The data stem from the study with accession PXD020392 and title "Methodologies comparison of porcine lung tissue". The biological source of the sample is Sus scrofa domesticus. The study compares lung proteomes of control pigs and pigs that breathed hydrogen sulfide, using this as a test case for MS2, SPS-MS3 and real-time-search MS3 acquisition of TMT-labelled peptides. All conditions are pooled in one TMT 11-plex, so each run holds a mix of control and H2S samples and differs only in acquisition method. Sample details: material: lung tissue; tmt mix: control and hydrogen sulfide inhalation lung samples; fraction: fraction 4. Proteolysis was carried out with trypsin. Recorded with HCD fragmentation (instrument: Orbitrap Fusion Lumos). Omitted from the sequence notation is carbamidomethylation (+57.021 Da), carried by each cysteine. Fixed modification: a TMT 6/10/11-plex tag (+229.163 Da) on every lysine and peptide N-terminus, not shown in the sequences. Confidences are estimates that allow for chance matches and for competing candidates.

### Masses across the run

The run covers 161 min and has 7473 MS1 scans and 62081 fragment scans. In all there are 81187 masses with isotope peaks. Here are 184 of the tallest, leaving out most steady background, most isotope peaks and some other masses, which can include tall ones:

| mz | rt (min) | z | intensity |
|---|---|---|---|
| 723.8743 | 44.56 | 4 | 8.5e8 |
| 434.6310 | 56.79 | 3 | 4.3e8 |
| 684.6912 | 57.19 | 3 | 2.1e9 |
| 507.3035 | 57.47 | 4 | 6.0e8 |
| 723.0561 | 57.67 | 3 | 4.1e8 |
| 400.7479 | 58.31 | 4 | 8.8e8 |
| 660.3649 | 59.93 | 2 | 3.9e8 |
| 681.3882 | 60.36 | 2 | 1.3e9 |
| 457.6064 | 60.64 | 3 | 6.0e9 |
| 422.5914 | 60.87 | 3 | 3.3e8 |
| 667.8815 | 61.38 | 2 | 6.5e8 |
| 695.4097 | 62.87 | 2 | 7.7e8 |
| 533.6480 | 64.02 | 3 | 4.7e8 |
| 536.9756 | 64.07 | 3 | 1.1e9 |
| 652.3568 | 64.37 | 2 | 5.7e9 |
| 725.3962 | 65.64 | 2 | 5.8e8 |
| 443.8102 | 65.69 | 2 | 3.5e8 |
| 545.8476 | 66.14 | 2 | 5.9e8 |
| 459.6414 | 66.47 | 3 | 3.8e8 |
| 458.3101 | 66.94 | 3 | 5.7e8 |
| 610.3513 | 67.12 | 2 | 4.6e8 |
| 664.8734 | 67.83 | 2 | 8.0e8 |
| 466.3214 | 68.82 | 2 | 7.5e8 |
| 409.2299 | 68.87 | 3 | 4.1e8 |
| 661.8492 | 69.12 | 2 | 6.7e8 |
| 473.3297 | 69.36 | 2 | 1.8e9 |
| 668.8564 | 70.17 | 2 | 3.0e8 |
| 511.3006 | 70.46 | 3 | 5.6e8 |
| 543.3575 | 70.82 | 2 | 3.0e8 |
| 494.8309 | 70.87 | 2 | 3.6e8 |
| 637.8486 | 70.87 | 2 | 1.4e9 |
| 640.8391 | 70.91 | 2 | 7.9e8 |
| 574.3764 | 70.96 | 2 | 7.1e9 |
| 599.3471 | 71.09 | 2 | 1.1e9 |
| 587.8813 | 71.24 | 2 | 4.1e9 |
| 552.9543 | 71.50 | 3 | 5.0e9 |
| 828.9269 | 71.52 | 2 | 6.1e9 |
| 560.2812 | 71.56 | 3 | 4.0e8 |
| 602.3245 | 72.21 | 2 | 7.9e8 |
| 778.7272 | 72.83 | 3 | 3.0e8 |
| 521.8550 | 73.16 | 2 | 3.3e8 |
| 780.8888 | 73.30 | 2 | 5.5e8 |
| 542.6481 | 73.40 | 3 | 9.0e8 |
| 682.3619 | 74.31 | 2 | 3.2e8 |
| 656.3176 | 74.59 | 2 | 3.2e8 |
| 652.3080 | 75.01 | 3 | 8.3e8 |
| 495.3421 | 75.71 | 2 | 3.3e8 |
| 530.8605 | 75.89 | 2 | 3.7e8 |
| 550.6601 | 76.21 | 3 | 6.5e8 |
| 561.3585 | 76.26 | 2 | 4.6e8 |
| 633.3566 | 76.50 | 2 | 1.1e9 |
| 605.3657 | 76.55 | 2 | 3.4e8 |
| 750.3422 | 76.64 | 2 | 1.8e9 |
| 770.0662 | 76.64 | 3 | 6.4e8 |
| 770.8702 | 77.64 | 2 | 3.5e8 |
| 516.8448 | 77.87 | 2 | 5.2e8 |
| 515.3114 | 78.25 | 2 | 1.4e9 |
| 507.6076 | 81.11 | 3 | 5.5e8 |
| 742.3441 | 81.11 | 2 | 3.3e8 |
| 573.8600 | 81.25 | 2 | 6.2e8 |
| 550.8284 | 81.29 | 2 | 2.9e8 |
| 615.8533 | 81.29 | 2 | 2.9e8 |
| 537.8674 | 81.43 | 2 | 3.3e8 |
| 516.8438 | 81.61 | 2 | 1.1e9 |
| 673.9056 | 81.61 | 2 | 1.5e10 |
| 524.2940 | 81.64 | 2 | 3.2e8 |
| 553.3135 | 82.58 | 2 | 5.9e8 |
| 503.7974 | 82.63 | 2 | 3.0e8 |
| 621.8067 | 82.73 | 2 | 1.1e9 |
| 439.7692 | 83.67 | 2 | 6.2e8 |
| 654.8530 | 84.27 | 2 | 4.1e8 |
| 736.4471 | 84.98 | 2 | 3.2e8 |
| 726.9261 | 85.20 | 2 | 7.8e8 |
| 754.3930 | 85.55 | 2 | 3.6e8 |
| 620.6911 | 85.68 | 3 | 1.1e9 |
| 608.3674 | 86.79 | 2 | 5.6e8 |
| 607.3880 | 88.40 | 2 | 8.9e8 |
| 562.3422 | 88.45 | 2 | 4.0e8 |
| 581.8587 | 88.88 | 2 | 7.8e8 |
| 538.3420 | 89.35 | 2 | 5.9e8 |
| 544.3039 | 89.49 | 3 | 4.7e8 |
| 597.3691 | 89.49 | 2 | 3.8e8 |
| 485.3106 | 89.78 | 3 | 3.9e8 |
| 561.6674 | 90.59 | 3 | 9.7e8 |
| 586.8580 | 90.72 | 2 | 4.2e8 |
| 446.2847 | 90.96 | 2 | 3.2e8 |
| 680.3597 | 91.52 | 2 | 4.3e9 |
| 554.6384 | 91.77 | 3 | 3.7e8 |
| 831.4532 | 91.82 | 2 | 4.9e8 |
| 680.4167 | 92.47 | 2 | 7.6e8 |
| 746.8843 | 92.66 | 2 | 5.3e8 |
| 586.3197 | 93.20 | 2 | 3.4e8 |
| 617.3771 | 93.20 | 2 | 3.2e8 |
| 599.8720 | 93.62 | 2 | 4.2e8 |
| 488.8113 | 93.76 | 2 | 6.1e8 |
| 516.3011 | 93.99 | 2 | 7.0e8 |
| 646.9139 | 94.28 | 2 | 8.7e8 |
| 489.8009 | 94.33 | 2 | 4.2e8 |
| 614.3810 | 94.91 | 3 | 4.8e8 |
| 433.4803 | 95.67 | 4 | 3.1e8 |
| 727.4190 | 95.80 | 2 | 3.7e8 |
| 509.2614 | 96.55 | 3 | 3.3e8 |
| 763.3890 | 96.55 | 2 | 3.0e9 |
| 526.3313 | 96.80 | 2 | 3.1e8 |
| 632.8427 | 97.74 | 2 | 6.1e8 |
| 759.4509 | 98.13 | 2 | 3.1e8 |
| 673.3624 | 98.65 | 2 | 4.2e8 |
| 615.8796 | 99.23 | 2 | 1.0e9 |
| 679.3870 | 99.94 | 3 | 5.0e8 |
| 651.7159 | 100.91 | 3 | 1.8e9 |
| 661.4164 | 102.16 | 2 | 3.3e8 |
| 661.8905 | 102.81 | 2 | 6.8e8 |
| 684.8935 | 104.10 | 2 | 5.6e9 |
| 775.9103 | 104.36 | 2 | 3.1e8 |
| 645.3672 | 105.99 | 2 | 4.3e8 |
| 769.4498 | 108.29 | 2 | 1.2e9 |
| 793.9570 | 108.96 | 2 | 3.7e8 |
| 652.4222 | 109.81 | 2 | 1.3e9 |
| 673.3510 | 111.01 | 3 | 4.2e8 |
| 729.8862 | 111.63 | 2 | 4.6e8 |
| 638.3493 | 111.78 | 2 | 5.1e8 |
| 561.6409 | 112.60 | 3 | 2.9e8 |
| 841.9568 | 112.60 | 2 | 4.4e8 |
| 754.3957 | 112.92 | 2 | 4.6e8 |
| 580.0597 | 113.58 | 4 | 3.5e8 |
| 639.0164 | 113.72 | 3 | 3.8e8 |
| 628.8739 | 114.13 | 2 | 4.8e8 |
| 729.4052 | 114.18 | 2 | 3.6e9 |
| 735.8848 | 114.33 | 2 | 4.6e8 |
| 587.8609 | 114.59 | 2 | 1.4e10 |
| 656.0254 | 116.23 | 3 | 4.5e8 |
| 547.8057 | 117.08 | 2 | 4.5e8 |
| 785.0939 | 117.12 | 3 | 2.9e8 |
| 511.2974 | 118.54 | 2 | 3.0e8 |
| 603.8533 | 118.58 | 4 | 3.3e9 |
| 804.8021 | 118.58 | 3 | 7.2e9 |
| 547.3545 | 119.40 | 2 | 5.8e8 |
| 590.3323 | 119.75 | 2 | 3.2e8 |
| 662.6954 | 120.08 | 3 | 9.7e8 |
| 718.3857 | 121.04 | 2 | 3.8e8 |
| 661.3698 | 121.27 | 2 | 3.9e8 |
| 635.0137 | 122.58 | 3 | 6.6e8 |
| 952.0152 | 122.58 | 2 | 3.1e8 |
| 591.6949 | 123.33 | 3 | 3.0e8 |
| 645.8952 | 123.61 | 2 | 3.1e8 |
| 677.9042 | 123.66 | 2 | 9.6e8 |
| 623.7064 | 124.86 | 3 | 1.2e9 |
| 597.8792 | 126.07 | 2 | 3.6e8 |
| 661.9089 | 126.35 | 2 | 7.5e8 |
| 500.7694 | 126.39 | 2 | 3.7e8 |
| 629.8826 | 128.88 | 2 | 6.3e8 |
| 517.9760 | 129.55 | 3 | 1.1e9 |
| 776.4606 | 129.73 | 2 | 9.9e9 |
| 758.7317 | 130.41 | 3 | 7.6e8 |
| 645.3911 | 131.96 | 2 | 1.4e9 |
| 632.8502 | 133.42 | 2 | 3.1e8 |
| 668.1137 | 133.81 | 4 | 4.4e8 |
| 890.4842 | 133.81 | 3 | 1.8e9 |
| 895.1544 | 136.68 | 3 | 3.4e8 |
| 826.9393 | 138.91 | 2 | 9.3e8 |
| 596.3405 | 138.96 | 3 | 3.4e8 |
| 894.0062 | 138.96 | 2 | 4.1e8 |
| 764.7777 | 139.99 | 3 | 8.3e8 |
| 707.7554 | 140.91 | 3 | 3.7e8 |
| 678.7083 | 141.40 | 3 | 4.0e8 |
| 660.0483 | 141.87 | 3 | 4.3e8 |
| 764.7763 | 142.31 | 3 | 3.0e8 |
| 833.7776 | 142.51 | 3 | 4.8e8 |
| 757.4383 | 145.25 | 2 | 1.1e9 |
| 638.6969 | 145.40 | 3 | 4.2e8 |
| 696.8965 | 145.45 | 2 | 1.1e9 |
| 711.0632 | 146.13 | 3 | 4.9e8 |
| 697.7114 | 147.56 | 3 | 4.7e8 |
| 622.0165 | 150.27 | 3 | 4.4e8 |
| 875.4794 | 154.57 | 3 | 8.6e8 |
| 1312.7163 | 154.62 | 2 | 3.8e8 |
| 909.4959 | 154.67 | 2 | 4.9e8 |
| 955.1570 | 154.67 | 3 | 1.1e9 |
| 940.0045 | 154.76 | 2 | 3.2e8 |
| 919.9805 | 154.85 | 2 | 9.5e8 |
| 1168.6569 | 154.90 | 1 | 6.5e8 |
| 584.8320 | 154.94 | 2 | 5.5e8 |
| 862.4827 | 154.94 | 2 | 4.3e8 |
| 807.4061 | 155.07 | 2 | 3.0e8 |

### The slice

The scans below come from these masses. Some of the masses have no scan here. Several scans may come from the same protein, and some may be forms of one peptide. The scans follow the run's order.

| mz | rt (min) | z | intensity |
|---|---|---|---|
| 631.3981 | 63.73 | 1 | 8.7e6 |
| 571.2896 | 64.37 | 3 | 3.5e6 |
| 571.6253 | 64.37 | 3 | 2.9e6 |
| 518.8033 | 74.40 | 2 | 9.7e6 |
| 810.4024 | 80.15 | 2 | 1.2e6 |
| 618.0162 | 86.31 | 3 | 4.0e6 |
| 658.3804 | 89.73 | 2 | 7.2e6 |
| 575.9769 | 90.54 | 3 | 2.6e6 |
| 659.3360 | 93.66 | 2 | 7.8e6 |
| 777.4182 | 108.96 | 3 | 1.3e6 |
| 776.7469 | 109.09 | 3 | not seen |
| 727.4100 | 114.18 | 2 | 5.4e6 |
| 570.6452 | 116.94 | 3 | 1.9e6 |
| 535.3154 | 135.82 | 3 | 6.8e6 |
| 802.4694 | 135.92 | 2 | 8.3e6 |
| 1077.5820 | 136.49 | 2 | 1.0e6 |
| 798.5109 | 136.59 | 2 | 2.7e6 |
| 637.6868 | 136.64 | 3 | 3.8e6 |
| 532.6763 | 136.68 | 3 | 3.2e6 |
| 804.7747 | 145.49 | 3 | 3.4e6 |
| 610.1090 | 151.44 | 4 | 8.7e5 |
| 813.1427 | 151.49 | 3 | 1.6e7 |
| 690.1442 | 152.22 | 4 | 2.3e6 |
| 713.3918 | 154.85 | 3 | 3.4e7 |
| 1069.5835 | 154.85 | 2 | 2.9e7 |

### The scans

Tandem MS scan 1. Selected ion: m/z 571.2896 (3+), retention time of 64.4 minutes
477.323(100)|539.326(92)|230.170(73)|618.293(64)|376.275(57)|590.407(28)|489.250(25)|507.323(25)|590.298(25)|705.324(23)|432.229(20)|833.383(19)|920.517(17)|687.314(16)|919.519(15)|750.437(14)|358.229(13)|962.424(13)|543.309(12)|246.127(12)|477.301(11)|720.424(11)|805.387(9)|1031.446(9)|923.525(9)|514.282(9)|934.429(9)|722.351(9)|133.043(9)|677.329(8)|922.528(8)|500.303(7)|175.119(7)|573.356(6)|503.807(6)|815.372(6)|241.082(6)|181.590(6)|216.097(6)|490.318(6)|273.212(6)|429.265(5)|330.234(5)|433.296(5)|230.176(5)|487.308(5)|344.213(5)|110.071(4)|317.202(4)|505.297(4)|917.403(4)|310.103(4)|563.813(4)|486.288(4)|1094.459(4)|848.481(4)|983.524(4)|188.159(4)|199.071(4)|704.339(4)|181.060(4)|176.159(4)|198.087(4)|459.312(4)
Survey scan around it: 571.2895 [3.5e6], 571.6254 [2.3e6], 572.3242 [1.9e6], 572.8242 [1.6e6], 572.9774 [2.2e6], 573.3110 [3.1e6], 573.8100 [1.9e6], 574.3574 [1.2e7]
Call: SDGESQECITK
Confidence: 0.99
Next best: nothing close
Annotated peaks: imm C(cam) = 133.04, internal SQ-H2O = 198.09, internal SQ = 216.10, tag ion = 230.17, b(1)+ = 317.20, y(1)+ = 376.28, b(2)+ = 432.23, y(2)-H2O+ = 459.31, y(2)+ = 477.32, b(3)+ = 489.25, a(4)+ = 590.30, y(3)+ = 590.41, b(4)+ = 618.29, a(5)+ = 677.33, b(5)-H2O+ = 687.31, b(5)+ = 705.32, y(4)+ = 750.44, a(6)+ = 805.39, b(6)-H2O+ = 815.37, b(6)+ = 833.38, a(7)+ = 934.43, b(7)+ = 962.42

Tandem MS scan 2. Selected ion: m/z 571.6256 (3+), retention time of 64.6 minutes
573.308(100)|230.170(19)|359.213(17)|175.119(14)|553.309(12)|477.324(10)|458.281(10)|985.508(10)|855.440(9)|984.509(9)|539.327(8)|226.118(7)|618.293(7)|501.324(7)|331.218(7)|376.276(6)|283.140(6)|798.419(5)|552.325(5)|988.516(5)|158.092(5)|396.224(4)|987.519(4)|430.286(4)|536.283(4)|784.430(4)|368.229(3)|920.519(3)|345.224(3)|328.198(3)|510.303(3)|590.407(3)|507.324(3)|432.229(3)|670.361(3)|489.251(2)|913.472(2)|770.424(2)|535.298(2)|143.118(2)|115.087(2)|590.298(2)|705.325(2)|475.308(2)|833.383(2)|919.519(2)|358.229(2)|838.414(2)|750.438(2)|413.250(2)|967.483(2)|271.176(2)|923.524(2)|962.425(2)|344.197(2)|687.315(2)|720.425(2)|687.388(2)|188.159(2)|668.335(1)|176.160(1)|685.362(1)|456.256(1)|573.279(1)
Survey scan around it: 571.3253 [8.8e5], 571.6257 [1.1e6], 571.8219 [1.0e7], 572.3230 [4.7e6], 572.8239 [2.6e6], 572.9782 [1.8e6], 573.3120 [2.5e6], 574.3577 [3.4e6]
Call: SDGESQECITK isolated at M+1
Confidence: 0.90
Next best: nothing close
Annotated peaks: tag ion = 230.17, y(1)+ = 376.28, b(2)+ = 432.23, y(2)+ = 477.32, b(3)+ = 489.25, a(4)+ = 590.30, y(3)+ = 590.41, b(4)+ = 618.29, b(5)-H2O+ = 687.32, b(5)+ = 705.33, y(4)+ = 750.44, b(6)+ = 833.38, b(7)+ = 962.43

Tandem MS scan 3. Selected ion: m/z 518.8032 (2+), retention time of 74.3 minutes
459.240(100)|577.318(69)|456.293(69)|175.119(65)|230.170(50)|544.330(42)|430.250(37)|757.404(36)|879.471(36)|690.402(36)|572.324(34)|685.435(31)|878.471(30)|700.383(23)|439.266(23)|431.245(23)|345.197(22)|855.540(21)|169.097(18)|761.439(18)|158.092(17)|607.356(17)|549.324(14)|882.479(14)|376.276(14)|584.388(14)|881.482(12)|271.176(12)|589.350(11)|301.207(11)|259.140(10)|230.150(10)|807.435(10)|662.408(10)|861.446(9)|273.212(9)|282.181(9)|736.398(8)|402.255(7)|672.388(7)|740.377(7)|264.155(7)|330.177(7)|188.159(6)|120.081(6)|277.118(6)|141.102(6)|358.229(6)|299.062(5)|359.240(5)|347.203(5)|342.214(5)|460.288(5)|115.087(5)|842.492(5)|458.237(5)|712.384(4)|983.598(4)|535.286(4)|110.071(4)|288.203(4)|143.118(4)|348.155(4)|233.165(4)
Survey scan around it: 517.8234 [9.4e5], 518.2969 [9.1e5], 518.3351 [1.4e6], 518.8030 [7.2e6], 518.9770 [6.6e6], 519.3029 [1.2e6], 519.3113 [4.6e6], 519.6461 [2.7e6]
Call: AEFIATR
Confidence: 0.99
Next best: nothing close
Annotated peaks: imm F = 120.08, y(1)-NH3+ = 158.09, y(1)+ = 175.12, tag ion = 230.17, y(2)-NH3+ = 259.14, a(1)+ = 273.21, b(1)+ = 301.21, y(3)-NH3+ = 330.18, y(3)+ = 347.20, a(2)+ = 402.26, b(2)+ = 430.25, y(4)+ = 460.29, a(3)+ = 549.32, b(3)+ = 577.32, y(5)-H2O+ = 589.35, y(5)+ = 607.36, a(4)+ = 662.41, b(4)-H2O+ = 672.39, b(4)+ = 690.40, y(6)+ = 736.40, b(5)+ = 761.44

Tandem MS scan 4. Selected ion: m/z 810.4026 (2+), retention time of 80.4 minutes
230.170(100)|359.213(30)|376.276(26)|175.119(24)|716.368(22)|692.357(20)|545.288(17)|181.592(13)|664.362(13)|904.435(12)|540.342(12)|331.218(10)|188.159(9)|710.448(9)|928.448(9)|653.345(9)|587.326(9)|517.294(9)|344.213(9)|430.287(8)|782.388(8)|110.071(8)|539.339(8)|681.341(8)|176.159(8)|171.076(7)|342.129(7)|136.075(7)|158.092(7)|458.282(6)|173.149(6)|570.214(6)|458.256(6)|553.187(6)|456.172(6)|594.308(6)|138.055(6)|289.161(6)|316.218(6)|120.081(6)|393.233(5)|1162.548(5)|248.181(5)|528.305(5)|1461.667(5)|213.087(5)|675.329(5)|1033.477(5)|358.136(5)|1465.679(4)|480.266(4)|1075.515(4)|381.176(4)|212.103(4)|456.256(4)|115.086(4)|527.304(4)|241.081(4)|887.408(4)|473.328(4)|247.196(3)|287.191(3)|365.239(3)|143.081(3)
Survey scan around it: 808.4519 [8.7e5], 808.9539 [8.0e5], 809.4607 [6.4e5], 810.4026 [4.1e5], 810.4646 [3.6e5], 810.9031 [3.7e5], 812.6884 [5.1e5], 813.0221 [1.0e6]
Call: NNSFPDENNIAR
Confidence: 0.99
Next best: nothing close
Annotated peaks: imm F = 120.08, y(1)-NH3+ = 158.09, y(1)+ = 175.12, tag ion = 230.17, a(1)+ = 316.22, internal PDE = 342.13, b(1)+ = 344.21, internal ENN = 358.14, internal PDEN = 456.17, y(4)-NH3+ = 456.26, b(2)+ = 458.26, a(3)+ = 517.29, b(3)+ = 545.29, internal PDENN = 570.21, y(5)+ = 587.33, a(4)+ = 664.36, b(4)-NH3+ = 675.33, b(4)+ = 692.36, y(6)+ = 716.37, b(6)-NH3+ = 887.41, b(6)+ = 904.44, y(8)+ = 928.45, b(7)+ = 1033.48, y(9)+ = 1075.52, y(10)+ = 1162.55

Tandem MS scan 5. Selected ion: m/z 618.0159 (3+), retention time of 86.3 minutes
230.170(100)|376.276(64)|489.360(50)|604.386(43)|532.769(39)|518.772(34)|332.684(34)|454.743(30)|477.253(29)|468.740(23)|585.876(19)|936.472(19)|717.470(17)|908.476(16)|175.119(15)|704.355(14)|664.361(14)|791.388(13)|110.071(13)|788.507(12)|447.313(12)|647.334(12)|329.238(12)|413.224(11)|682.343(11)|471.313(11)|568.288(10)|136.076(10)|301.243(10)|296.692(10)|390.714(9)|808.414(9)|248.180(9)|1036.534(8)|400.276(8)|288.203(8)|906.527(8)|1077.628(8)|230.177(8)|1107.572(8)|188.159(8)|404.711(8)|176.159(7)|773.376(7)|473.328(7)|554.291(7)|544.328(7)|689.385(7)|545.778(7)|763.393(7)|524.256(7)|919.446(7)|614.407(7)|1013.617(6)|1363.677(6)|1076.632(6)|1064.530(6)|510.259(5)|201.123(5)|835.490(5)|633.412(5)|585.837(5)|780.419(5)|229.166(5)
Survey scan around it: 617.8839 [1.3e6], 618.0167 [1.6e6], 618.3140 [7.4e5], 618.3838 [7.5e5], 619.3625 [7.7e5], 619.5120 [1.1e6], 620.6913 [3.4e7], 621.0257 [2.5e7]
Call: RYDGSQQALDLK
Confidence: 0.99
Next best: nothing close
Annotated peaks: imm Y = 136.08, tag ion = 230.17, b(3)++ = 332.68, y(1)+ = 376.28, b(5)++ = 404.71, b(6)++ = 468.74, y(2)+ = 489.36, b(7)-NH3++ = 524.26, b(7)++ = 532.77, b(8)++ = 568.29, y(9)-H2O++ = 585.84, y(3)+ = 604.39, b(3)-NH3+ = 647.33, b(3)+ = 664.36, b(10)++ = 682.34, b(4)-NH3+ = 704.36, y(4)+ = 717.47, a(5)+ = 780.42, y(5)+ = 788.51, b(5)-NH3+ = 791.39, b(5)+ = 808.41, a(6)+ = 908.48, b(6)-NH3+ = 919.45, b(6)+ = 936.47, a(7)+ = 1036.53, b(7)+ = 1064.53, b(10)+ = 1363.68
Probable co-eluting peptide: VAAMSVAK, 2+, precursor 617.88. Ions: b(2)+ = 400.28, y(2)+ = 447.31, b(3)+ = 471.31, y(4)+ = 633.41, b(5)+ = 689.39, y(6)+ = 835.49, y(7)+ = 906.53

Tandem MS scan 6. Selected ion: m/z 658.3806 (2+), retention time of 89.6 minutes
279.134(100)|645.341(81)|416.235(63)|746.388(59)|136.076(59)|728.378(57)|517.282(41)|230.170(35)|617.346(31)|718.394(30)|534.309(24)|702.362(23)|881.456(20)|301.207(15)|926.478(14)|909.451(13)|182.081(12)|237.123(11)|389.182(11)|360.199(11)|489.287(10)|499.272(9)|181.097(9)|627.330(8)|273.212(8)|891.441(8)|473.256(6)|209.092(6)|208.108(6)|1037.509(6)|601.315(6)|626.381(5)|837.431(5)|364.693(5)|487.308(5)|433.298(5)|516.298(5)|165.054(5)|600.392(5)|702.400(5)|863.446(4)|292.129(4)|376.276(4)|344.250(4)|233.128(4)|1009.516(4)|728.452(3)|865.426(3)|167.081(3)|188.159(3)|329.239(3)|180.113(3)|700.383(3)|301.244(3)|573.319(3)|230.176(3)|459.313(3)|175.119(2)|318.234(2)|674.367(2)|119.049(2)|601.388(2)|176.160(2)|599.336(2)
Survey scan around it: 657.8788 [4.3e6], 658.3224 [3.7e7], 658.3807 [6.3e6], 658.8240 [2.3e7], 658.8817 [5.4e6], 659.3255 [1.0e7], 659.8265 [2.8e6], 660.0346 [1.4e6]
Call: VSAIQIDGAGR
Confidence: 0.90
Next best: nothing close
Annotated peaks: y(1)+ = 175.12, tag ion = 230.17, a(1)+ = 301.24, b(1)+ = 329.24, y(4)+ = 360.20, a(3)+ = 459.31, b(3)+ = 487.31, b(4)+ = 600.39, b(5)+ = 728.45

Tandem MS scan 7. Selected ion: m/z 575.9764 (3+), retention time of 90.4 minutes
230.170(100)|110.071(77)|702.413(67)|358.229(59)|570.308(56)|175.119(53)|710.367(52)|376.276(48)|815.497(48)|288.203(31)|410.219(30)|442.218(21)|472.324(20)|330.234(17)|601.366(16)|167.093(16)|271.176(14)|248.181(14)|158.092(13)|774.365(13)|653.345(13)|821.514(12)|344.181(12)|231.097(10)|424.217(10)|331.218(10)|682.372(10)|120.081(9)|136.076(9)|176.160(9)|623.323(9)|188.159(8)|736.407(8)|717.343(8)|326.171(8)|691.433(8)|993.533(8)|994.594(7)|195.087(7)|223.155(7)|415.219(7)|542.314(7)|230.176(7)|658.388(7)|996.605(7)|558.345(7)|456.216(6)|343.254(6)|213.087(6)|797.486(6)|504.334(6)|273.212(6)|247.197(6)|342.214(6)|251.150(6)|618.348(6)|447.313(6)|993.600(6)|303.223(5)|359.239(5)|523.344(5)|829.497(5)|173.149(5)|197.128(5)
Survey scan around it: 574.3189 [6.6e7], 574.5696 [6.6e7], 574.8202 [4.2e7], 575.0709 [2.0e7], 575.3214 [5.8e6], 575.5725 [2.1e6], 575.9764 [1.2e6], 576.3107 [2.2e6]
Call: QPDM[Oxidation]GHLTELALR
Confidence: 0.99
Next best: nothing close
Annotated peaks: imm H = 110.07, y(1)-NH3+ = 158.09, internal GH-CO = 167.09, y(1)+ = 175.12, internal GH = 195.09, internal PD = 213.09, internal HL-CO = 223.16, tag ion = 230.17, internal TE = 231.10, internal HL = 251.15, y(2)-NH3+ = 271.18, y(2)+ = 288.20, internal LTE-H2O = 326.17, a(1)+ = 330.23, y(3)-NH3+ = 342.21, internal LTE = 344.18, b(1)+ = 358.23, y(3)+ = 359.24, internal TELA = 415.22, b(6)++ = 456.22, y(4)+ = 472.32, a(3)+ = 542.31, b(3)+ = 570.31, y(5)+ = 601.37, b(4)-CH4SO+ = 653.35, y(6)+ = 702.41, b(5)-CH4SO+ = 710.37, b(4)+ = 717.34, b(5)+ = 774.37, y(7)-H2O+ = 797.49, y(7)+ = 815.50

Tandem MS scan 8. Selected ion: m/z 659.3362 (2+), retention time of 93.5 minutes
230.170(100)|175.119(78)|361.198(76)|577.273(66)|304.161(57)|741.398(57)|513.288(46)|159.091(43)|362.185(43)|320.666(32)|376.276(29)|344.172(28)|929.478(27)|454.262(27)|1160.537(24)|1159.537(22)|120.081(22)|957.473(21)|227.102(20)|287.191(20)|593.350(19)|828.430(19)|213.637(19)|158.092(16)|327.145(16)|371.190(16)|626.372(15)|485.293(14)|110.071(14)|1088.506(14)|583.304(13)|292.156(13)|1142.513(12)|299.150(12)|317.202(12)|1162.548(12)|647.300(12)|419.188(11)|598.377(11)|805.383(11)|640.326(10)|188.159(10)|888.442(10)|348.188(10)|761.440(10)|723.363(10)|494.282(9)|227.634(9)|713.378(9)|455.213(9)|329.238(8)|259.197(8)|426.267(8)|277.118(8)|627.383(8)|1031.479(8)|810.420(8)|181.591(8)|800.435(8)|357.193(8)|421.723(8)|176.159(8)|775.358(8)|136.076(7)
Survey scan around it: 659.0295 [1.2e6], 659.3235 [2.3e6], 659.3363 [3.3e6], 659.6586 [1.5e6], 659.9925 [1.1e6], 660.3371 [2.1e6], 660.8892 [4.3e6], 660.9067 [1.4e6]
Call: GPEIDSEWR
Confidence: 0.99
Next best: nothing close
Annotated peaks: y(1)-NH3+ = 158.09, imm W = 159.09, y(1)+ = 175.12, internal PE = 227.10, tag ion = 230.17, a(1)+ = 259.20, b(1)+ = 287.19, y(2)-NH3+ = 344.17, y(2)+ = 361.20, internal PEID = 455.21, a(3)+ = 485.29, b(3)+ = 513.29, y(4)+ = 577.27, a(4)+ = 598.38, b(4)+ = 626.37, b(5)+ = 741.40, a(6)+ = 800.44, y(6)+ = 805.38, b(6)-H2O+ = 810.42, b(6)+ = 828.43, a(7)+ = 929.48, b(7)+ = 957.47, y(8)+ = 1031.48

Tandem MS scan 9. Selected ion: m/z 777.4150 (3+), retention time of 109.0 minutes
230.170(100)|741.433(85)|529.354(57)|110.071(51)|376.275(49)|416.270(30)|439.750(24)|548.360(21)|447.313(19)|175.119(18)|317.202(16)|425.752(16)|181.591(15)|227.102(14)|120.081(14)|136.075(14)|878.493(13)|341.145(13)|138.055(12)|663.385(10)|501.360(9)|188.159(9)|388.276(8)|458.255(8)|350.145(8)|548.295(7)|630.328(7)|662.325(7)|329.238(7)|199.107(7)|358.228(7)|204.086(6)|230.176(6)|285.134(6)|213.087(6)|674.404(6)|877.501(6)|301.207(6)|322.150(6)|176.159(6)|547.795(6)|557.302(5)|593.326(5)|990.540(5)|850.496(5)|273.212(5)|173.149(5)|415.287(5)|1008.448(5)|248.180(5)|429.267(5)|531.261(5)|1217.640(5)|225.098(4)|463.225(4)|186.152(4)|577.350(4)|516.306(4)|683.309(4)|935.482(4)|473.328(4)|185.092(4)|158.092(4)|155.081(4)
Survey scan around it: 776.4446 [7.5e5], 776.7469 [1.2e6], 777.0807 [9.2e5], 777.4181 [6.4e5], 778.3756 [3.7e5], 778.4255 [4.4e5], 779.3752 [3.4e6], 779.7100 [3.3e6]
Call: SVLPDHFSPENVNDTAK isolated at M+2
Confidence: 0.99
Next best: nothing close
Annotated peaks: imm H = 110.07, imm F = 120.08, internal SP = 185.09, internal PE-CO = 199.11, internal PD = 213.09, internal PE = 227.10, tag ion = 230.17, internal HF = 285.13, b(1)+ = 317.20, internal PEN = 341.15, internal PDH = 350.15, y(1)+ = 376.28, a(2)+ = 388.28, b(2)+ = 416.27, b(6)++ = 439.75, y(2)+ = 447.31, a(3)+ = 501.36, b(3)+ = 529.35, b(8)-H2O++ = 547.80, b(8)-H2O++ isotope = 548.30, y(3)+ = 548.36, y(4)+ = 663.39, b(5)+ = 741.43, a(6)+ = 850.50, b(6)+ = 878.49, y(7)+ = 990.54

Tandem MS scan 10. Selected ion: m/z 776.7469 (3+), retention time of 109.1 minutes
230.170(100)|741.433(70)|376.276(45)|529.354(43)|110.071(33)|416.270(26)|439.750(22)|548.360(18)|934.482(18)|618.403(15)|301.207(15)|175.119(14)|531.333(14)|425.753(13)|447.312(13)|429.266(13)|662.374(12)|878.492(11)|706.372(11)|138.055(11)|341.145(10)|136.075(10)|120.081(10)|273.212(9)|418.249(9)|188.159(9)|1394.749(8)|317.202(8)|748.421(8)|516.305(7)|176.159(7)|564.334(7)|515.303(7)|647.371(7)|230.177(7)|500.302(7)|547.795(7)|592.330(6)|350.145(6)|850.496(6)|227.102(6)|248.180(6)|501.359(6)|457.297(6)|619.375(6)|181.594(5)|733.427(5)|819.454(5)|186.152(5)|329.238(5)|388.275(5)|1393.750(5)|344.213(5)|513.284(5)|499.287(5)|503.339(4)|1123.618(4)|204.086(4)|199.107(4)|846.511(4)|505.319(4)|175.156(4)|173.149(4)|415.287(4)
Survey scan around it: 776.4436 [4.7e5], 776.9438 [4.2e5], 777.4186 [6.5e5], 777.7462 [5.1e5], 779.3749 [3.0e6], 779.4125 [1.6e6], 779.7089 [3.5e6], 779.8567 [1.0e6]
Call: SVLPDHFSPENVNDTAK
Confidence: 0.99
Next best: nothing close
Annotated peaks: imm H = 110.07, imm F = 120.08, internal PE-CO = 199.11, internal PE = 227.10, tag ion = 230.17, b(1)+ = 317.20, internal PEN = 341.15, internal PDH = 350.15, y(1)+ = 376.28, a(2)+ = 388.28, b(2)+ = 416.27, b(6)++ = 439.75, y(2)+ = 447.31, a(3)+ = 501.36, b(7)++ = 513.28, b(3)+ = 529.35, y(3)-NH3+ = 531.33, b(8)-H2O++ = 547.80, y(3)+ = 548.36, b(5)+ = 741.43, a(6)+ = 850.50, b(6)+ = 878.49

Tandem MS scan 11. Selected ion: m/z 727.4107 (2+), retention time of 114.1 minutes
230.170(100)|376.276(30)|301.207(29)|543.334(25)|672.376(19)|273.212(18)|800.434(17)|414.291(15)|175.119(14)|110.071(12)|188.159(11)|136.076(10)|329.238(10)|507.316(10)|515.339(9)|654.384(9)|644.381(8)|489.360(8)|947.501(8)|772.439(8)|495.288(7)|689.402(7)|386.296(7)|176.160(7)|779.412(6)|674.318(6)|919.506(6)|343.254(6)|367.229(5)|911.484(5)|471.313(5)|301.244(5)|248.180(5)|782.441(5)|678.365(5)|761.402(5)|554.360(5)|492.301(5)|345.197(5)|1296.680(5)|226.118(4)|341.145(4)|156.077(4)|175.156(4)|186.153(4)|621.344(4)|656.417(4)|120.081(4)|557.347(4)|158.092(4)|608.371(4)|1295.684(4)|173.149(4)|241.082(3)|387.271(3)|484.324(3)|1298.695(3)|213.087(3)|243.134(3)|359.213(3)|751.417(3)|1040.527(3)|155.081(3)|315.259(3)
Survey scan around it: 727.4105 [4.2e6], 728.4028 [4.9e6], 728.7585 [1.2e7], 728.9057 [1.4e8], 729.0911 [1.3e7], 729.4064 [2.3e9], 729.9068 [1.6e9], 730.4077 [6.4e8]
Call: ALEEQFMK
Confidence: 0.99
Next best: nothing close
Annotated peaks: imm F = 120.08, tag ion = 230.17, a(1)+ = 273.21, b(1)+ = 301.21, y(1)+ = 376.28, a(2)+ = 386.30, b(2)+ = 414.29, y(2)+ = 507.32, a(3)+ = 515.34, b(3)+ = 543.33, a(4)+ = 644.38, y(3)+ = 654.38, b(4)+ = 672.38, a(5)+ = 772.44, y(4)+ = 782.44, b(5)+ = 800.43, y(5)+ = 911.48, a(6)+ = 919.51, b(6)+ = 947.50, y(6)+ = 1040.53

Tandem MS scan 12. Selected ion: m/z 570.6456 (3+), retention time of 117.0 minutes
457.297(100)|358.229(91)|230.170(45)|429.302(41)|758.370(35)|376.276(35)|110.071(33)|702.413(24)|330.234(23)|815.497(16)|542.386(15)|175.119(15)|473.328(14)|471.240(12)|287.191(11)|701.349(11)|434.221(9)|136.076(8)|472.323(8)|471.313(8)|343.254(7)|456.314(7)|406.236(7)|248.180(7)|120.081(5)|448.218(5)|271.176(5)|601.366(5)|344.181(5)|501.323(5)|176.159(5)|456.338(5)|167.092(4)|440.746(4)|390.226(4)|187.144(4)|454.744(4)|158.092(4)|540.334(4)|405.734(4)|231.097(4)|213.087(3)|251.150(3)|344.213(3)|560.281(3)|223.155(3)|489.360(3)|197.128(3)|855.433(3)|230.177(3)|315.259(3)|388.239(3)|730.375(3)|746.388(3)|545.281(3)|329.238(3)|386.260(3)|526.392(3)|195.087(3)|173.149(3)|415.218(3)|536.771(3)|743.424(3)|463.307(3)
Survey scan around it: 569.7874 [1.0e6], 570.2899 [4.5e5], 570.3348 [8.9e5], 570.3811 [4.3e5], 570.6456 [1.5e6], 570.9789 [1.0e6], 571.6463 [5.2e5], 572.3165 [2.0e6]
Relative to scan 7, this peptide measures about 15.99 Da lighter. Shared peaks include that scan's b(1)+, y(1)+, y(4)+, y(5)+, y(6)+ and y(7)+. Moved by the same mass, divided by the ion's charge: scan 7's b(4)+ to 701.35, b(5)+ to 758.37, b(6)++ to 448.22.
Call: QPDMGHLTELALR
Confidence: 0.99
Next best: nothing close
Annotated peaks: imm H = 110.07, y(1)-NH3+ = 158.09, y(1)+ = 175.12, tag ion = 230.17, y(2)-NH3+ = 271.18, a(1)+ = 330.23, internal LTE = 344.18, b(1)+ = 358.23, internal TELA = 415.22, b(6)++ = 448.22, y(4)+ = 472.32, y(5)+ = 601.37, b(4)+ = 701.35, y(6)+ = 702.41, a(5)+ = 730.38, b(5)+ = 758.37, y(7)+ = 815.50

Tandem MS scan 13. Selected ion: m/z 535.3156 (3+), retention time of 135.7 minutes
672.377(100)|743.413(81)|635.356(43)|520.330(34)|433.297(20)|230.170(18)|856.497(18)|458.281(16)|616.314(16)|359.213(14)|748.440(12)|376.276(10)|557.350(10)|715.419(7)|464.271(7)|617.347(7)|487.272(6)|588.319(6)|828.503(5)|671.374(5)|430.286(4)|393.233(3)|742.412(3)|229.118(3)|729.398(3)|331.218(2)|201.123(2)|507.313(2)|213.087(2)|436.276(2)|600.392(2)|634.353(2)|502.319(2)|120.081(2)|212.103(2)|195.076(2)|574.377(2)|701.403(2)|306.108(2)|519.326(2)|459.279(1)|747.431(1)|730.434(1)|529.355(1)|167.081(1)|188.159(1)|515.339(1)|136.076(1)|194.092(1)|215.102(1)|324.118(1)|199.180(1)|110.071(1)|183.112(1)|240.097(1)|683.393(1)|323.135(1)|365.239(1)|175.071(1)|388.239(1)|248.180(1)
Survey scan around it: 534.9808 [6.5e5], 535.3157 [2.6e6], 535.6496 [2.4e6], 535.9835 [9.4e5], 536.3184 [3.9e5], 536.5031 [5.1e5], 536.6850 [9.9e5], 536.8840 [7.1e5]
Call: EVVDAIIDSGK
Confidence: 0.99
Next best: nothing close
Annotated peaks: internal ID-CO = 201.12, internal VD = 215.10, internal ID = 229.12, tag ion = 230.17, a(1)+ = 331.22, b(1)+ = 359.21, y(1)+ = 376.28, a(2)+ = 430.29, y(2)+ = 433.30, b(2)+ = 458.28, y(3)-H2O+ = 502.32, y(3)+ = 520.33, a(3)+ = 529.36, b(3)+ = 557.35, y(4)-H2O+ = 617.35, y(4)+ = 635.36, b(4)+ = 672.38, a(5)+ = 715.42, y(5)-H2O+ = 730.43, b(5)+ = 743.41, y(5)+ = 748.44, a(6)+ = 828.50, b(6)+ = 856.50

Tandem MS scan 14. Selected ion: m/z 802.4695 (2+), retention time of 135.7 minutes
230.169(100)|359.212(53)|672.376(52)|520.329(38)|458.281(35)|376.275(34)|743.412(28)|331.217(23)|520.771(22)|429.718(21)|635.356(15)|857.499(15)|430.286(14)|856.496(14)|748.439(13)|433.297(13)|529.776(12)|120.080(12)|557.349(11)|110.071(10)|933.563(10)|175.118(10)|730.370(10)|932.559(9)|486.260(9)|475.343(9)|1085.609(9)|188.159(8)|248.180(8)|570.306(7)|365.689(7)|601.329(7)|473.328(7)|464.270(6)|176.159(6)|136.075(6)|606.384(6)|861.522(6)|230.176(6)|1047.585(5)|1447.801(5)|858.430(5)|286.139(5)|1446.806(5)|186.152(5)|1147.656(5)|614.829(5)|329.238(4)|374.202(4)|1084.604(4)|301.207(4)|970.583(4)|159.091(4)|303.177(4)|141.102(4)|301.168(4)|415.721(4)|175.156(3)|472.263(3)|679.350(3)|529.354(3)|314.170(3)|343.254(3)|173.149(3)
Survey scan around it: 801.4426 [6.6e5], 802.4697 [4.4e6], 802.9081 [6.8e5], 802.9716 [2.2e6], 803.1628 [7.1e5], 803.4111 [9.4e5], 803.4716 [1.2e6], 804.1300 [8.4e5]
Same neutral mass as scan 13, in a different charge state and at about the same time. Recurring here: that scan's b(4)+, b(5)+, b(6)+, y(1)+, y(2)+, y(3)+, y(4)+ and y(5)+.
Call: EVVDAIIDSGK
Confidence: 0.99
Next best: nothing close
Annotated peaks: tag ion = 230.17, internal VDA = 286.14, internal VVD = 314.17, a(1)+ = 331.22, b(1)+ = 359.21, y(1)+ = 376.28, a(2)+ = 430.29, y(2)+ = 433.30, b(2)+ = 458.28, y(3)+ = 520.33, a(3)+ = 529.35, b(3)+ = 557.35, y(4)+ = 635.36, b(4)+ = 672.38, b(5)+ = 743.41, y(5)+ = 748.44, b(6)+ = 856.50, b(6)+ isotope = 857.50, y(6)+ = 861.52, y(7)+ = 932.56, y(7)+ isotope = 933.56, y(8)+ = 1047.59, b(8)+ = 1084.60
Probable co-eluting peptide: AYHEQLSVAEITNACFEPANQMVK, 4+, precursor 802.91. Ions: b(2)+ = 464.27, y(2)+ = 475.34, b(3)+ = 601.33, y(3)+ = 606.38, b(4)+ = 730.37, b(5)+ = 858.43

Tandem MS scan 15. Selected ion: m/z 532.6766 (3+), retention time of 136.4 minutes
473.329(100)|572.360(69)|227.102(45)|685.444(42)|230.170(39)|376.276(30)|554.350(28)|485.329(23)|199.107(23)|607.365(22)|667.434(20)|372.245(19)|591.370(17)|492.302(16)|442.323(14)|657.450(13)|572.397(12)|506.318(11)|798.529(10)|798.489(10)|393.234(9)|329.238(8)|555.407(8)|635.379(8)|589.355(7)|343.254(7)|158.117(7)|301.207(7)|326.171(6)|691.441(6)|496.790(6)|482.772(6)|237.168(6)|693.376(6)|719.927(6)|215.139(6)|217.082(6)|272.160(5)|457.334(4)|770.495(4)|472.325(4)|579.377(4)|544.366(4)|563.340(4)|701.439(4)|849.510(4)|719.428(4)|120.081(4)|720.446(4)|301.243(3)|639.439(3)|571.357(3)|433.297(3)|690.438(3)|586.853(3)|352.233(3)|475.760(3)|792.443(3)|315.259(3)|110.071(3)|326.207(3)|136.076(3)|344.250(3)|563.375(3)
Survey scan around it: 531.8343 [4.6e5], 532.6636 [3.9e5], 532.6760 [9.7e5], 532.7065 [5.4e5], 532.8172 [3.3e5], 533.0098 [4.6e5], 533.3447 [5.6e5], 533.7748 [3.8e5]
Call: AAISLIPEVPK
Confidence: 0.99
Next best: nothing close
Annotated peaks: internal PE-CO = 199.11, internal PE = 227.10, tag ion = 230.17, y(2)++ = 237.17, internal AIS = 272.16, b(1)+ = 301.21, internal PEV = 326.17, a(2)+ = 344.25, b(2)+ = 372.25, y(1)+ = 376.28, a(3)+ = 457.33, y(2)+ = 473.33, b(3)+ = 485.33, a(4)+ = 544.37, b(4)-H2O+ = 554.35, b(4)+ = 572.36, y(3)+ = 572.40, a(5)+ = 657.45, b(5)-H2O+ = 667.43, b(5)+ = 685.44, y(4)+ = 701.44, y(5)+ = 798.49, b(6)+ = 798.53

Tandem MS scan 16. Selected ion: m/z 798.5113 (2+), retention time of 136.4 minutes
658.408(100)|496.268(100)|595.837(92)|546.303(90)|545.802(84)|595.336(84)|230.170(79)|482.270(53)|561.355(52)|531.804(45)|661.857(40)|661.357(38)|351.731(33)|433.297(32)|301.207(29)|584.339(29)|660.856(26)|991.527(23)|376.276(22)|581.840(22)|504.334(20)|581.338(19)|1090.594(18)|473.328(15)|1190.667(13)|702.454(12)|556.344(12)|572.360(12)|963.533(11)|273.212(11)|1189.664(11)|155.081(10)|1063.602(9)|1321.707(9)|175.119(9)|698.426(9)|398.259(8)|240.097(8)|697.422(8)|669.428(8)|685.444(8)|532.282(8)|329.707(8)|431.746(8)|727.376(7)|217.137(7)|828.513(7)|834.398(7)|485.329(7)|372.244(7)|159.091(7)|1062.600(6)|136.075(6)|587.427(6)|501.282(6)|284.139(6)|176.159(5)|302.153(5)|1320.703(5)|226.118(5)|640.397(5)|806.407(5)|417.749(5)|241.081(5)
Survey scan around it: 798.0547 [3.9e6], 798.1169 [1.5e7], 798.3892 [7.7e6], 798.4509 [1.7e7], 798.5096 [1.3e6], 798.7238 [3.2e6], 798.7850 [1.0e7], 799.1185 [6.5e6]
Same neutral mass as scan 15, in a different charge state and at about the same time. The peaks in common include scan 15's b(1)+, b(2)+, b(3)+, b(4)+, b(5)+, y(1)+ and y(2)+.
Call: AAISLIPEVPK
Confidence: 0.90
Next best: nothing close
Annotated peaks: tag ion = 230.17, a(1)+ = 273.21, b(1)+ = 301.21, b(2)+ = 372.24, y(1)+ = 376.28, y(2)+ = 473.33, b(3)+ = 485.33, y(8)++ = 556.34, b(4)+ = 572.36, b(5)+ = 685.44
Probable co-eluting peptide: KDCEVVMMIGLPGAGK, 3+, precursor 798.12. Ions: y(2)+ = 433.30, y(3)+ = 504.33, y(4)+ = 561.36, y(5)+ = 658.41, b(2)+ = 702.45, y(7)+ = 828.51, b(4)+ = 991.53, b(5)+ = 1090.59, b(6)+ = 1189.66, b(7)+ = 1320.70

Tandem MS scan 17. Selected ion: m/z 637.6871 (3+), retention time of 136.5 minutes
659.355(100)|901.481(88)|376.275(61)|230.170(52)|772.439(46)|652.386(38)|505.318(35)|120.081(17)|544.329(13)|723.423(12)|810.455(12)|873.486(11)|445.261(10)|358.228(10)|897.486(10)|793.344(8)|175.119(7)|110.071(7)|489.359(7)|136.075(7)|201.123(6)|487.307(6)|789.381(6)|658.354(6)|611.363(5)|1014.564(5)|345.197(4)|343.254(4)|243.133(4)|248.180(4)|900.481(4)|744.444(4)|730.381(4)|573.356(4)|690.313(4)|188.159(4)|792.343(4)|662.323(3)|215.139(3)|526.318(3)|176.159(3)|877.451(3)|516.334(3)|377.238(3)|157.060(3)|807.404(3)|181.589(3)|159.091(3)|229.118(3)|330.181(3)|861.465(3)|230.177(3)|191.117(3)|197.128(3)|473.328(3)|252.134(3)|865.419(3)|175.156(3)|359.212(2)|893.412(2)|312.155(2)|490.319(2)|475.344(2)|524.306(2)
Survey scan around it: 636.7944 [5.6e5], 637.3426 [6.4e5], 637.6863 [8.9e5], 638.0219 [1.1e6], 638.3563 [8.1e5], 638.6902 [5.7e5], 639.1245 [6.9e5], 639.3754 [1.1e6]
Call: QSVDLELSSAFEK
Confidence: 0.99
Next best: nothing close
Annotated peaks: imm F = 120.08, internal LS = 201.12, internal LE-CO = 215.14, internal DL = 229.12, tag ion = 230.17, internal LE = 243.13, b(1)+ = 358.23, y(1)+ = 376.28, b(2)+ = 445.26, y(2)-H2O+ = 487.31, y(2)+ = 505.32, a(3)+ = 516.33, b(3)-H2O+ = 526.32, b(3)+ = 544.33, y(3)+ = 652.39, b(4)+ = 659.36, y(4)+ = 723.42, a(5)+ = 744.44, b(5)+ = 772.44, y(5)+ = 810.46, a(6)+ = 873.49, y(6)+ = 897.49, b(6)+ = 901.48, b(7)+ = 1014.56

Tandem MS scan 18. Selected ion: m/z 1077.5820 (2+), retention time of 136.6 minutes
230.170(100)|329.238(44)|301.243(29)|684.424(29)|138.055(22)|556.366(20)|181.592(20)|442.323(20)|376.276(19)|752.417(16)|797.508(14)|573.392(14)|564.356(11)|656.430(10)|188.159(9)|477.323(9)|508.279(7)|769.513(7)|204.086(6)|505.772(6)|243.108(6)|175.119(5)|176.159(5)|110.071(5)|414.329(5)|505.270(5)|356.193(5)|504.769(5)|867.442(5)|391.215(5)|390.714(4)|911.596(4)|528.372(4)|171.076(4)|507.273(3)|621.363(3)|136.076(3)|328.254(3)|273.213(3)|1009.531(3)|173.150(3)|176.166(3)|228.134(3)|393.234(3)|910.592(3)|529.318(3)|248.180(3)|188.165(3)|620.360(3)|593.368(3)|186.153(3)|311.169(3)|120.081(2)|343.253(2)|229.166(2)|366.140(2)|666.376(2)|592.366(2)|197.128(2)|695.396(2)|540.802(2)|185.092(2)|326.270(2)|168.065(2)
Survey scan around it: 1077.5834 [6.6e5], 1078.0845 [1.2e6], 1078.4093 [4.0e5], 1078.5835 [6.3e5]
Call: VINQILTEM[Oxidation]DGMSTK
Confidence: 0.99
Next best: nothing close
Annotated peaks: internal IN = 228.13, tag ion = 230.17, internal NQ = 243.11, a(1)+ = 301.24, b(1)+ = 329.24, internal INQ = 356.19, y(1)+ = 376.28, a(2)+ = 414.33, b(2)+ = 442.32, y(2)+ = 477.32, a(3)+ = 528.37, b(3)+ = 556.37, y(3)+ = 564.36, a(4)+ = 656.43, b(4)+ = 684.42, y(4)+ = 695.40, y(5)+ = 752.42, a(5)+ = 769.51, b(5)+ = 797.51, y(6)+ = 867.44, b(6)+ = 910.59

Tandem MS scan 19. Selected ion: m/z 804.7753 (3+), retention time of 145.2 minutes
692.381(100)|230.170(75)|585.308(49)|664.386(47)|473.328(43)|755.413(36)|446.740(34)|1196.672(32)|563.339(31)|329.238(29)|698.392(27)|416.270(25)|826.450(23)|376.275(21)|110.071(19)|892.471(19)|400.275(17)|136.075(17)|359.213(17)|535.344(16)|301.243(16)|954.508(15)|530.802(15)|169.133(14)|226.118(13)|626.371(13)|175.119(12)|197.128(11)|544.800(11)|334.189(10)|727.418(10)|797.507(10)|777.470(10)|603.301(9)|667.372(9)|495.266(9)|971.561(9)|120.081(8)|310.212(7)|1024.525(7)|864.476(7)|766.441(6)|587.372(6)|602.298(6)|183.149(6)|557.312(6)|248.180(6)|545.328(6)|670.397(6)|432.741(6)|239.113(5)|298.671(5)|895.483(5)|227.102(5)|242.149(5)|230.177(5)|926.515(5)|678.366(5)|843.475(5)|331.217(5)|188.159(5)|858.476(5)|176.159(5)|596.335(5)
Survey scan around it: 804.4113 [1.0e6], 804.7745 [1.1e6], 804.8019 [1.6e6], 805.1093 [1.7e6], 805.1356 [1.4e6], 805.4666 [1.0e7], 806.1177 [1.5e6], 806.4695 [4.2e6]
Call: EPELQQYVPQLQNNTILR
Confidence: 0.99
Next best: nothing close
Annotated peaks: imm Y = 136.08, y(1)+ = 175.12, tag ion = 230.17, a(1)+ = 331.22, b(1)+ = 359.21, a(3)+ = 557.31, b(3)+ = 585.31, a(4)+ = 670.40, b(4)+ = 698.39, b(5)+ = 826.45, y(7)+ = 858.48, a(6)+ = 926.52, b(6)+ = 954.51, y(8)+ = 971.56, y(10)+ = 1196.67
Probable co-eluting peptide: VAPEEHPVLLTEAPLNPK, 3+, precursor 804.80. Ions: y(1)+ = 376.28, b(2)+ = 400.28, y(2)+ = 473.33, y(3)+ = 587.37, b(4)+ = 626.37, b(5)+ = 755.41, y(5)+ = 797.51, b(6)+ = 892.47

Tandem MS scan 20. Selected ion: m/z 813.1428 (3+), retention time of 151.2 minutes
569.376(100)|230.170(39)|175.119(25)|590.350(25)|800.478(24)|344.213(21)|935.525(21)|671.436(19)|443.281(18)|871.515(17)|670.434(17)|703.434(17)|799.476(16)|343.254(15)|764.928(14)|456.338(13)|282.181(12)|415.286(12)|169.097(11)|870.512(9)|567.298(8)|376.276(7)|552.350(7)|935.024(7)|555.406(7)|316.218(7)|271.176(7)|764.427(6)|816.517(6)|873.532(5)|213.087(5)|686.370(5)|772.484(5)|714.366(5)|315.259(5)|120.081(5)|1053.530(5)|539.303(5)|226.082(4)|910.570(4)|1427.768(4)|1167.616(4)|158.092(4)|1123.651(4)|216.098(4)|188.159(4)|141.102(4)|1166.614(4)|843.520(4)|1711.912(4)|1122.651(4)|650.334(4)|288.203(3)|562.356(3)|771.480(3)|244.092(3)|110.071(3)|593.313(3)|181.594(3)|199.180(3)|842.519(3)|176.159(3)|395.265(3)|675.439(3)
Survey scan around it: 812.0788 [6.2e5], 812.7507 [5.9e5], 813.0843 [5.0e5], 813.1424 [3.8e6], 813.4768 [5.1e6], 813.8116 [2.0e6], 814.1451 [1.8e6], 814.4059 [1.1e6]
Call: NVFIIGATNRPDIIDPAILR
Confidence: 0.99
Next best: nothing close
Annotated peaks: imm F = 120.08, internal PA-CO = 141.10, y(1)-NH3+ = 158.09, internal PA = 169.10, y(1)+ = 175.12, internal PD = 213.09, internal TN = 216.10, tag ion = 230.17, y(2)-NH3+ = 271.18, internal PAI = 282.18, y(2)+ = 288.20, a(1)+ = 316.22, b(1)+ = 344.21, internal PAIL = 395.27, a(2)+ = 415.29, b(2)+ = 443.28, y(5)-NH3+ = 552.35, a(3)+ = 562.36, y(5)+ = 569.38, b(3)+ = 590.35, a(4)+ = 675.44, b(4)+ = 703.43, b(12)++ = 764.43, b(5)+ = 816.52, b(6)+ = 873.53, y(8)+ = 910.57, b(15)++ = 935.02, y(10)+ = 1122.65, y(10)+ isotope = 1123.65

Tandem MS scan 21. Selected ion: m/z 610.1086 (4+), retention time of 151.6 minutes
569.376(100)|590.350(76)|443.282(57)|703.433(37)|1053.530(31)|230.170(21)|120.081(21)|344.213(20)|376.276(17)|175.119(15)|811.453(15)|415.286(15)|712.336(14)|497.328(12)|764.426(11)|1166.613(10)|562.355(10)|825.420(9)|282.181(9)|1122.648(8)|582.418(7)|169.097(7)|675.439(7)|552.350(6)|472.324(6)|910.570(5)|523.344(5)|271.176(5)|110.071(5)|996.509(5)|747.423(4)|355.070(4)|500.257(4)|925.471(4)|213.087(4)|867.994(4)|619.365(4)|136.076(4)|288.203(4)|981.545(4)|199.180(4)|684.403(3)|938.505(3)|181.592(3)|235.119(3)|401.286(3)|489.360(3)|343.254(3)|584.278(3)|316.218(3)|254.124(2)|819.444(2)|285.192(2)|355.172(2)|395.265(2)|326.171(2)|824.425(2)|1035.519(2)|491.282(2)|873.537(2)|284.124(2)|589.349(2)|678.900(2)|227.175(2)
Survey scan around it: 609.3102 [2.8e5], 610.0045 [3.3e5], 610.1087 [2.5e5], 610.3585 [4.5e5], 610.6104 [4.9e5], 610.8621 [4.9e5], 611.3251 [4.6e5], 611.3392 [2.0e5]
Same neutral mass as scan 20, at another charge and at about the same time. Shared peaks include scan 20's b(4)+, b(6)+, b(12)++, y(1)+, y(2)+, y(5)+, y(8)+ and y(10)+.
Call: NVFIIGATNRPDIIDPAILR
Confidence: 0.99
Next best: nothing close
Annotated peaks: imm F = 120.08, internal PA = 169.10, y(1)+ = 175.12, internal II-CO = 199.18, internal PD = 213.09, internal II = 227.18, tag ion = 230.17, y(2)-NH3+ = 271.18, internal PAI = 282.18, internal DPA = 284.12, y(5)++ = 285.19, y(2)+ = 288.20, a(1)+ = 316.22, internal PDI = 326.17, b(1)+ = 344.21, internal PAIL = 395.27, y(3)+ = 401.29, a(2)+ = 415.29, b(2)+ = 443.28, y(4)+ = 472.32, y(5)-NH3+ = 552.35, a(3)+ = 562.36, y(5)+ = 569.38, b(3)+ = 590.35, a(4)+ = 675.44, y(6)+ = 684.40, b(4)+ = 703.43, y(13)++ = 747.42, b(12)++ = 764.43, y(15)++ = 811.45, y(16)++ = 867.99, b(6)+ = 873.54, y(8)+ = 910.57, y(10)+ = 1122.65

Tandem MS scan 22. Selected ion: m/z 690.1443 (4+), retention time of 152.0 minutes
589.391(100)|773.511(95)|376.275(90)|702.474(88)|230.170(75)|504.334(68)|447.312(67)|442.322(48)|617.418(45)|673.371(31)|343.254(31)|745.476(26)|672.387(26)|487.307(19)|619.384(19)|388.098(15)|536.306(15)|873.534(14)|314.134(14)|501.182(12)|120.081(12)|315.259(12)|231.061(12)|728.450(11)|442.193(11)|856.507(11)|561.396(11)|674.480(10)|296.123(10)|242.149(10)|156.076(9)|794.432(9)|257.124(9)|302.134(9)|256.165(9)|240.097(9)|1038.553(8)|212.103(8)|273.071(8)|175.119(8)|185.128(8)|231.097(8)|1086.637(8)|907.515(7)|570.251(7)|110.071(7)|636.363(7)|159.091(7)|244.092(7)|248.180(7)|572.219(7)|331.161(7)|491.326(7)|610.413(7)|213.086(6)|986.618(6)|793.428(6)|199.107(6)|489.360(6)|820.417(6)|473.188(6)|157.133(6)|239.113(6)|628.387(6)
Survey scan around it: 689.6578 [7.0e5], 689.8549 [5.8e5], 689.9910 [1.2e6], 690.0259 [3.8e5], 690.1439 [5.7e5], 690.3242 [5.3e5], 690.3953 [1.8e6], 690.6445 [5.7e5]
Call: none found

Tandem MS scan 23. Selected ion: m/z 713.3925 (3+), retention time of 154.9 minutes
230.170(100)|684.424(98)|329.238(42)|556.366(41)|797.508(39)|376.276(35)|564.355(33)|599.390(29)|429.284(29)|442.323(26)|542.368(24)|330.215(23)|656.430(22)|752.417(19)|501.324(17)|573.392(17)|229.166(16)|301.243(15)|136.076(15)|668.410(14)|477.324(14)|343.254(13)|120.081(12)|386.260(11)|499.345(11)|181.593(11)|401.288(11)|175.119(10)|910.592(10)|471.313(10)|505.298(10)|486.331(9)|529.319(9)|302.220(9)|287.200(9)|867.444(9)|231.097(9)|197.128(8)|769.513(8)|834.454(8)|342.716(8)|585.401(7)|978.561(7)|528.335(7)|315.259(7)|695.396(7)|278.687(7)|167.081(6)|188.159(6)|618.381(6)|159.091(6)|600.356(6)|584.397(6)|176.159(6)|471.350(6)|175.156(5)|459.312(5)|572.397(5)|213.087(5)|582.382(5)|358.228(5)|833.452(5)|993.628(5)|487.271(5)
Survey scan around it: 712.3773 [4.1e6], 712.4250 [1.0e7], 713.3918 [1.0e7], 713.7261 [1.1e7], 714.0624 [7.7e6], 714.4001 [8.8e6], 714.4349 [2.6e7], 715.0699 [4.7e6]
Relative to scan 18, this peptide measures about 15.99 Da lighter. The peaks in common include that scan's b(5)+, b(6)+, y(1)+, y(2)+, y(3)+, y(4)+, y(5)+ and y(6)+.
Call: VINQILTEMDGMSTK
Confidence: 0.99
Next best: nothing close
Annotated peaks: tag ion = 230.17, a(1)+ = 301.24, b(1)+ = 329.24, y(1)+ = 376.28, b(2)+ = 442.32, y(2)-H2O+ = 459.31, y(2)+ = 477.32, b(3)+ = 556.37, y(3)+ = 564.36, a(4)+ = 656.43, b(4)+ = 684.42, y(4)+ = 695.40, y(5)+ = 752.42, a(5)+ = 769.51, b(5)+ = 797.51, y(6)+ = 867.44, b(6)+ = 910.59, b(7)-H2O+ = 993.63

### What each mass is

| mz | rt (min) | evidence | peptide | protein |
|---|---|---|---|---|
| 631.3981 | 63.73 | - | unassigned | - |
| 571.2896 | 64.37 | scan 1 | SDGESQECITK | LANCL2 |
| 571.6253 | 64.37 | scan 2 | SDGESQECITK isolated at M+1 | LANCL2 |
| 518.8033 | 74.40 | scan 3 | AEFIATR | VPS35 endosomal protein-sorting factor-like (A0A8D1KMF7) |
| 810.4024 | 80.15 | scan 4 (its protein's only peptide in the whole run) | NNSFPDENNIAR | EVI5 (rests on one peptide) |
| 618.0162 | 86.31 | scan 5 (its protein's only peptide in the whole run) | RYDGSQQALDLK | NXF1 (rests on one peptide) |
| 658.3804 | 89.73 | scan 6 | VSAIQIDGAGR | TOR1AIP2 |
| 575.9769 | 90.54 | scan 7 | QPDM[Oxidation]GHLTELALR | VPS35 endosomal protein-sorting factor-like (A0A8D1KMF7) |
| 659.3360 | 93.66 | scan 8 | GPEIDSEWR | EIF3A |
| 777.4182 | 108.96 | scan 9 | SVLPDHFSPENVNDTAK isolated at M+2 | VPS35 endosomal protein-sorting factor-like (A0A8D1KMF7) |
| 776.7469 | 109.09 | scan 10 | SVLPDHFSPENVNDTAK | VPS35 endosomal protein-sorting factor-like (A0A8D1KMF7) |
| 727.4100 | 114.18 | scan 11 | ALEEQFMK | FUT8 |
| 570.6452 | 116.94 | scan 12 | QPDMGHLTELALR | VPS35 endosomal protein-sorting factor-like (A0A8D1KMF7) |
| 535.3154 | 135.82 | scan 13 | EVVDAIIDSGK | LANCL2 |
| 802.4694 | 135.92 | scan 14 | EVVDAIIDSGK | LANCL2 |
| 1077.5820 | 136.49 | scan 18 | VINQILTEM[Oxidation]DGMSTK | VCP |
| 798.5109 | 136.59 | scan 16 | AAISLIPEVPK | VPS35 endosomal protein-sorting factor-like (A0A8D1KMF7) |
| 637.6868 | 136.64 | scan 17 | QSVDLELSSAFEK | TOR1AIP2 |
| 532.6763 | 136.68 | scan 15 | AAISLIPEVPK | VPS35 endosomal protein-sorting factor-like (A0A8D1KMF7) |
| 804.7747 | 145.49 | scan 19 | EPELQQYVPQLQNNTILR | EIF3A |
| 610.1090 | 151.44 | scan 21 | NVFIIGATNRPDIIDPAILR | VCP |
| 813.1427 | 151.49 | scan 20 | NVFIIGATNRPDIIDPAILR | VCP |
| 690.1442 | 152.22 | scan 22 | unassigned | - |
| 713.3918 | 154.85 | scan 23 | VINQILTEMDGMSTK | VCP |
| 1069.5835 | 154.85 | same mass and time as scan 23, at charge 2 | VINQILTEMDGMSTK | VCP |

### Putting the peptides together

- Scans 1, 2, 13 and 14: 2 peptides of LanC-like protein 2 (LANCL2, A0A4X1U886). These scans cover residues 162-172 and 221-231 of its 510 residues.
- Scans 3, 7, 9, 10, 12, 15 and 16: 4 peptides of VPS35 endosomal protein-sorting factor-like (A0A8D1KMF7). These scans cover residues 399-415, 578-584, 889-899 and 1086-1098 of its 1105 residues.
- Scans 6 and 17: 2 peptides of Torsin 1A interacting protein 2 (TOR1AIP2, A0A8D1ETL7). These scans cover residues 491-501 and 511-523 of its 636 residues.
- Scans 8 and 19: 2 peptides of Eukaryotic translation initiation factor 3 subunit A (EIF3A, A0A0B8S089). These scans cover residues 421-438 and 902-910 of its 1376 residues.
- Scans 18, 20, 21 and 23: 2 peptides of Transitional endoplasmic reticulum ATPase (VCP, P03974). These scans cover residues 600-614 and 616-635 of its 806 residues.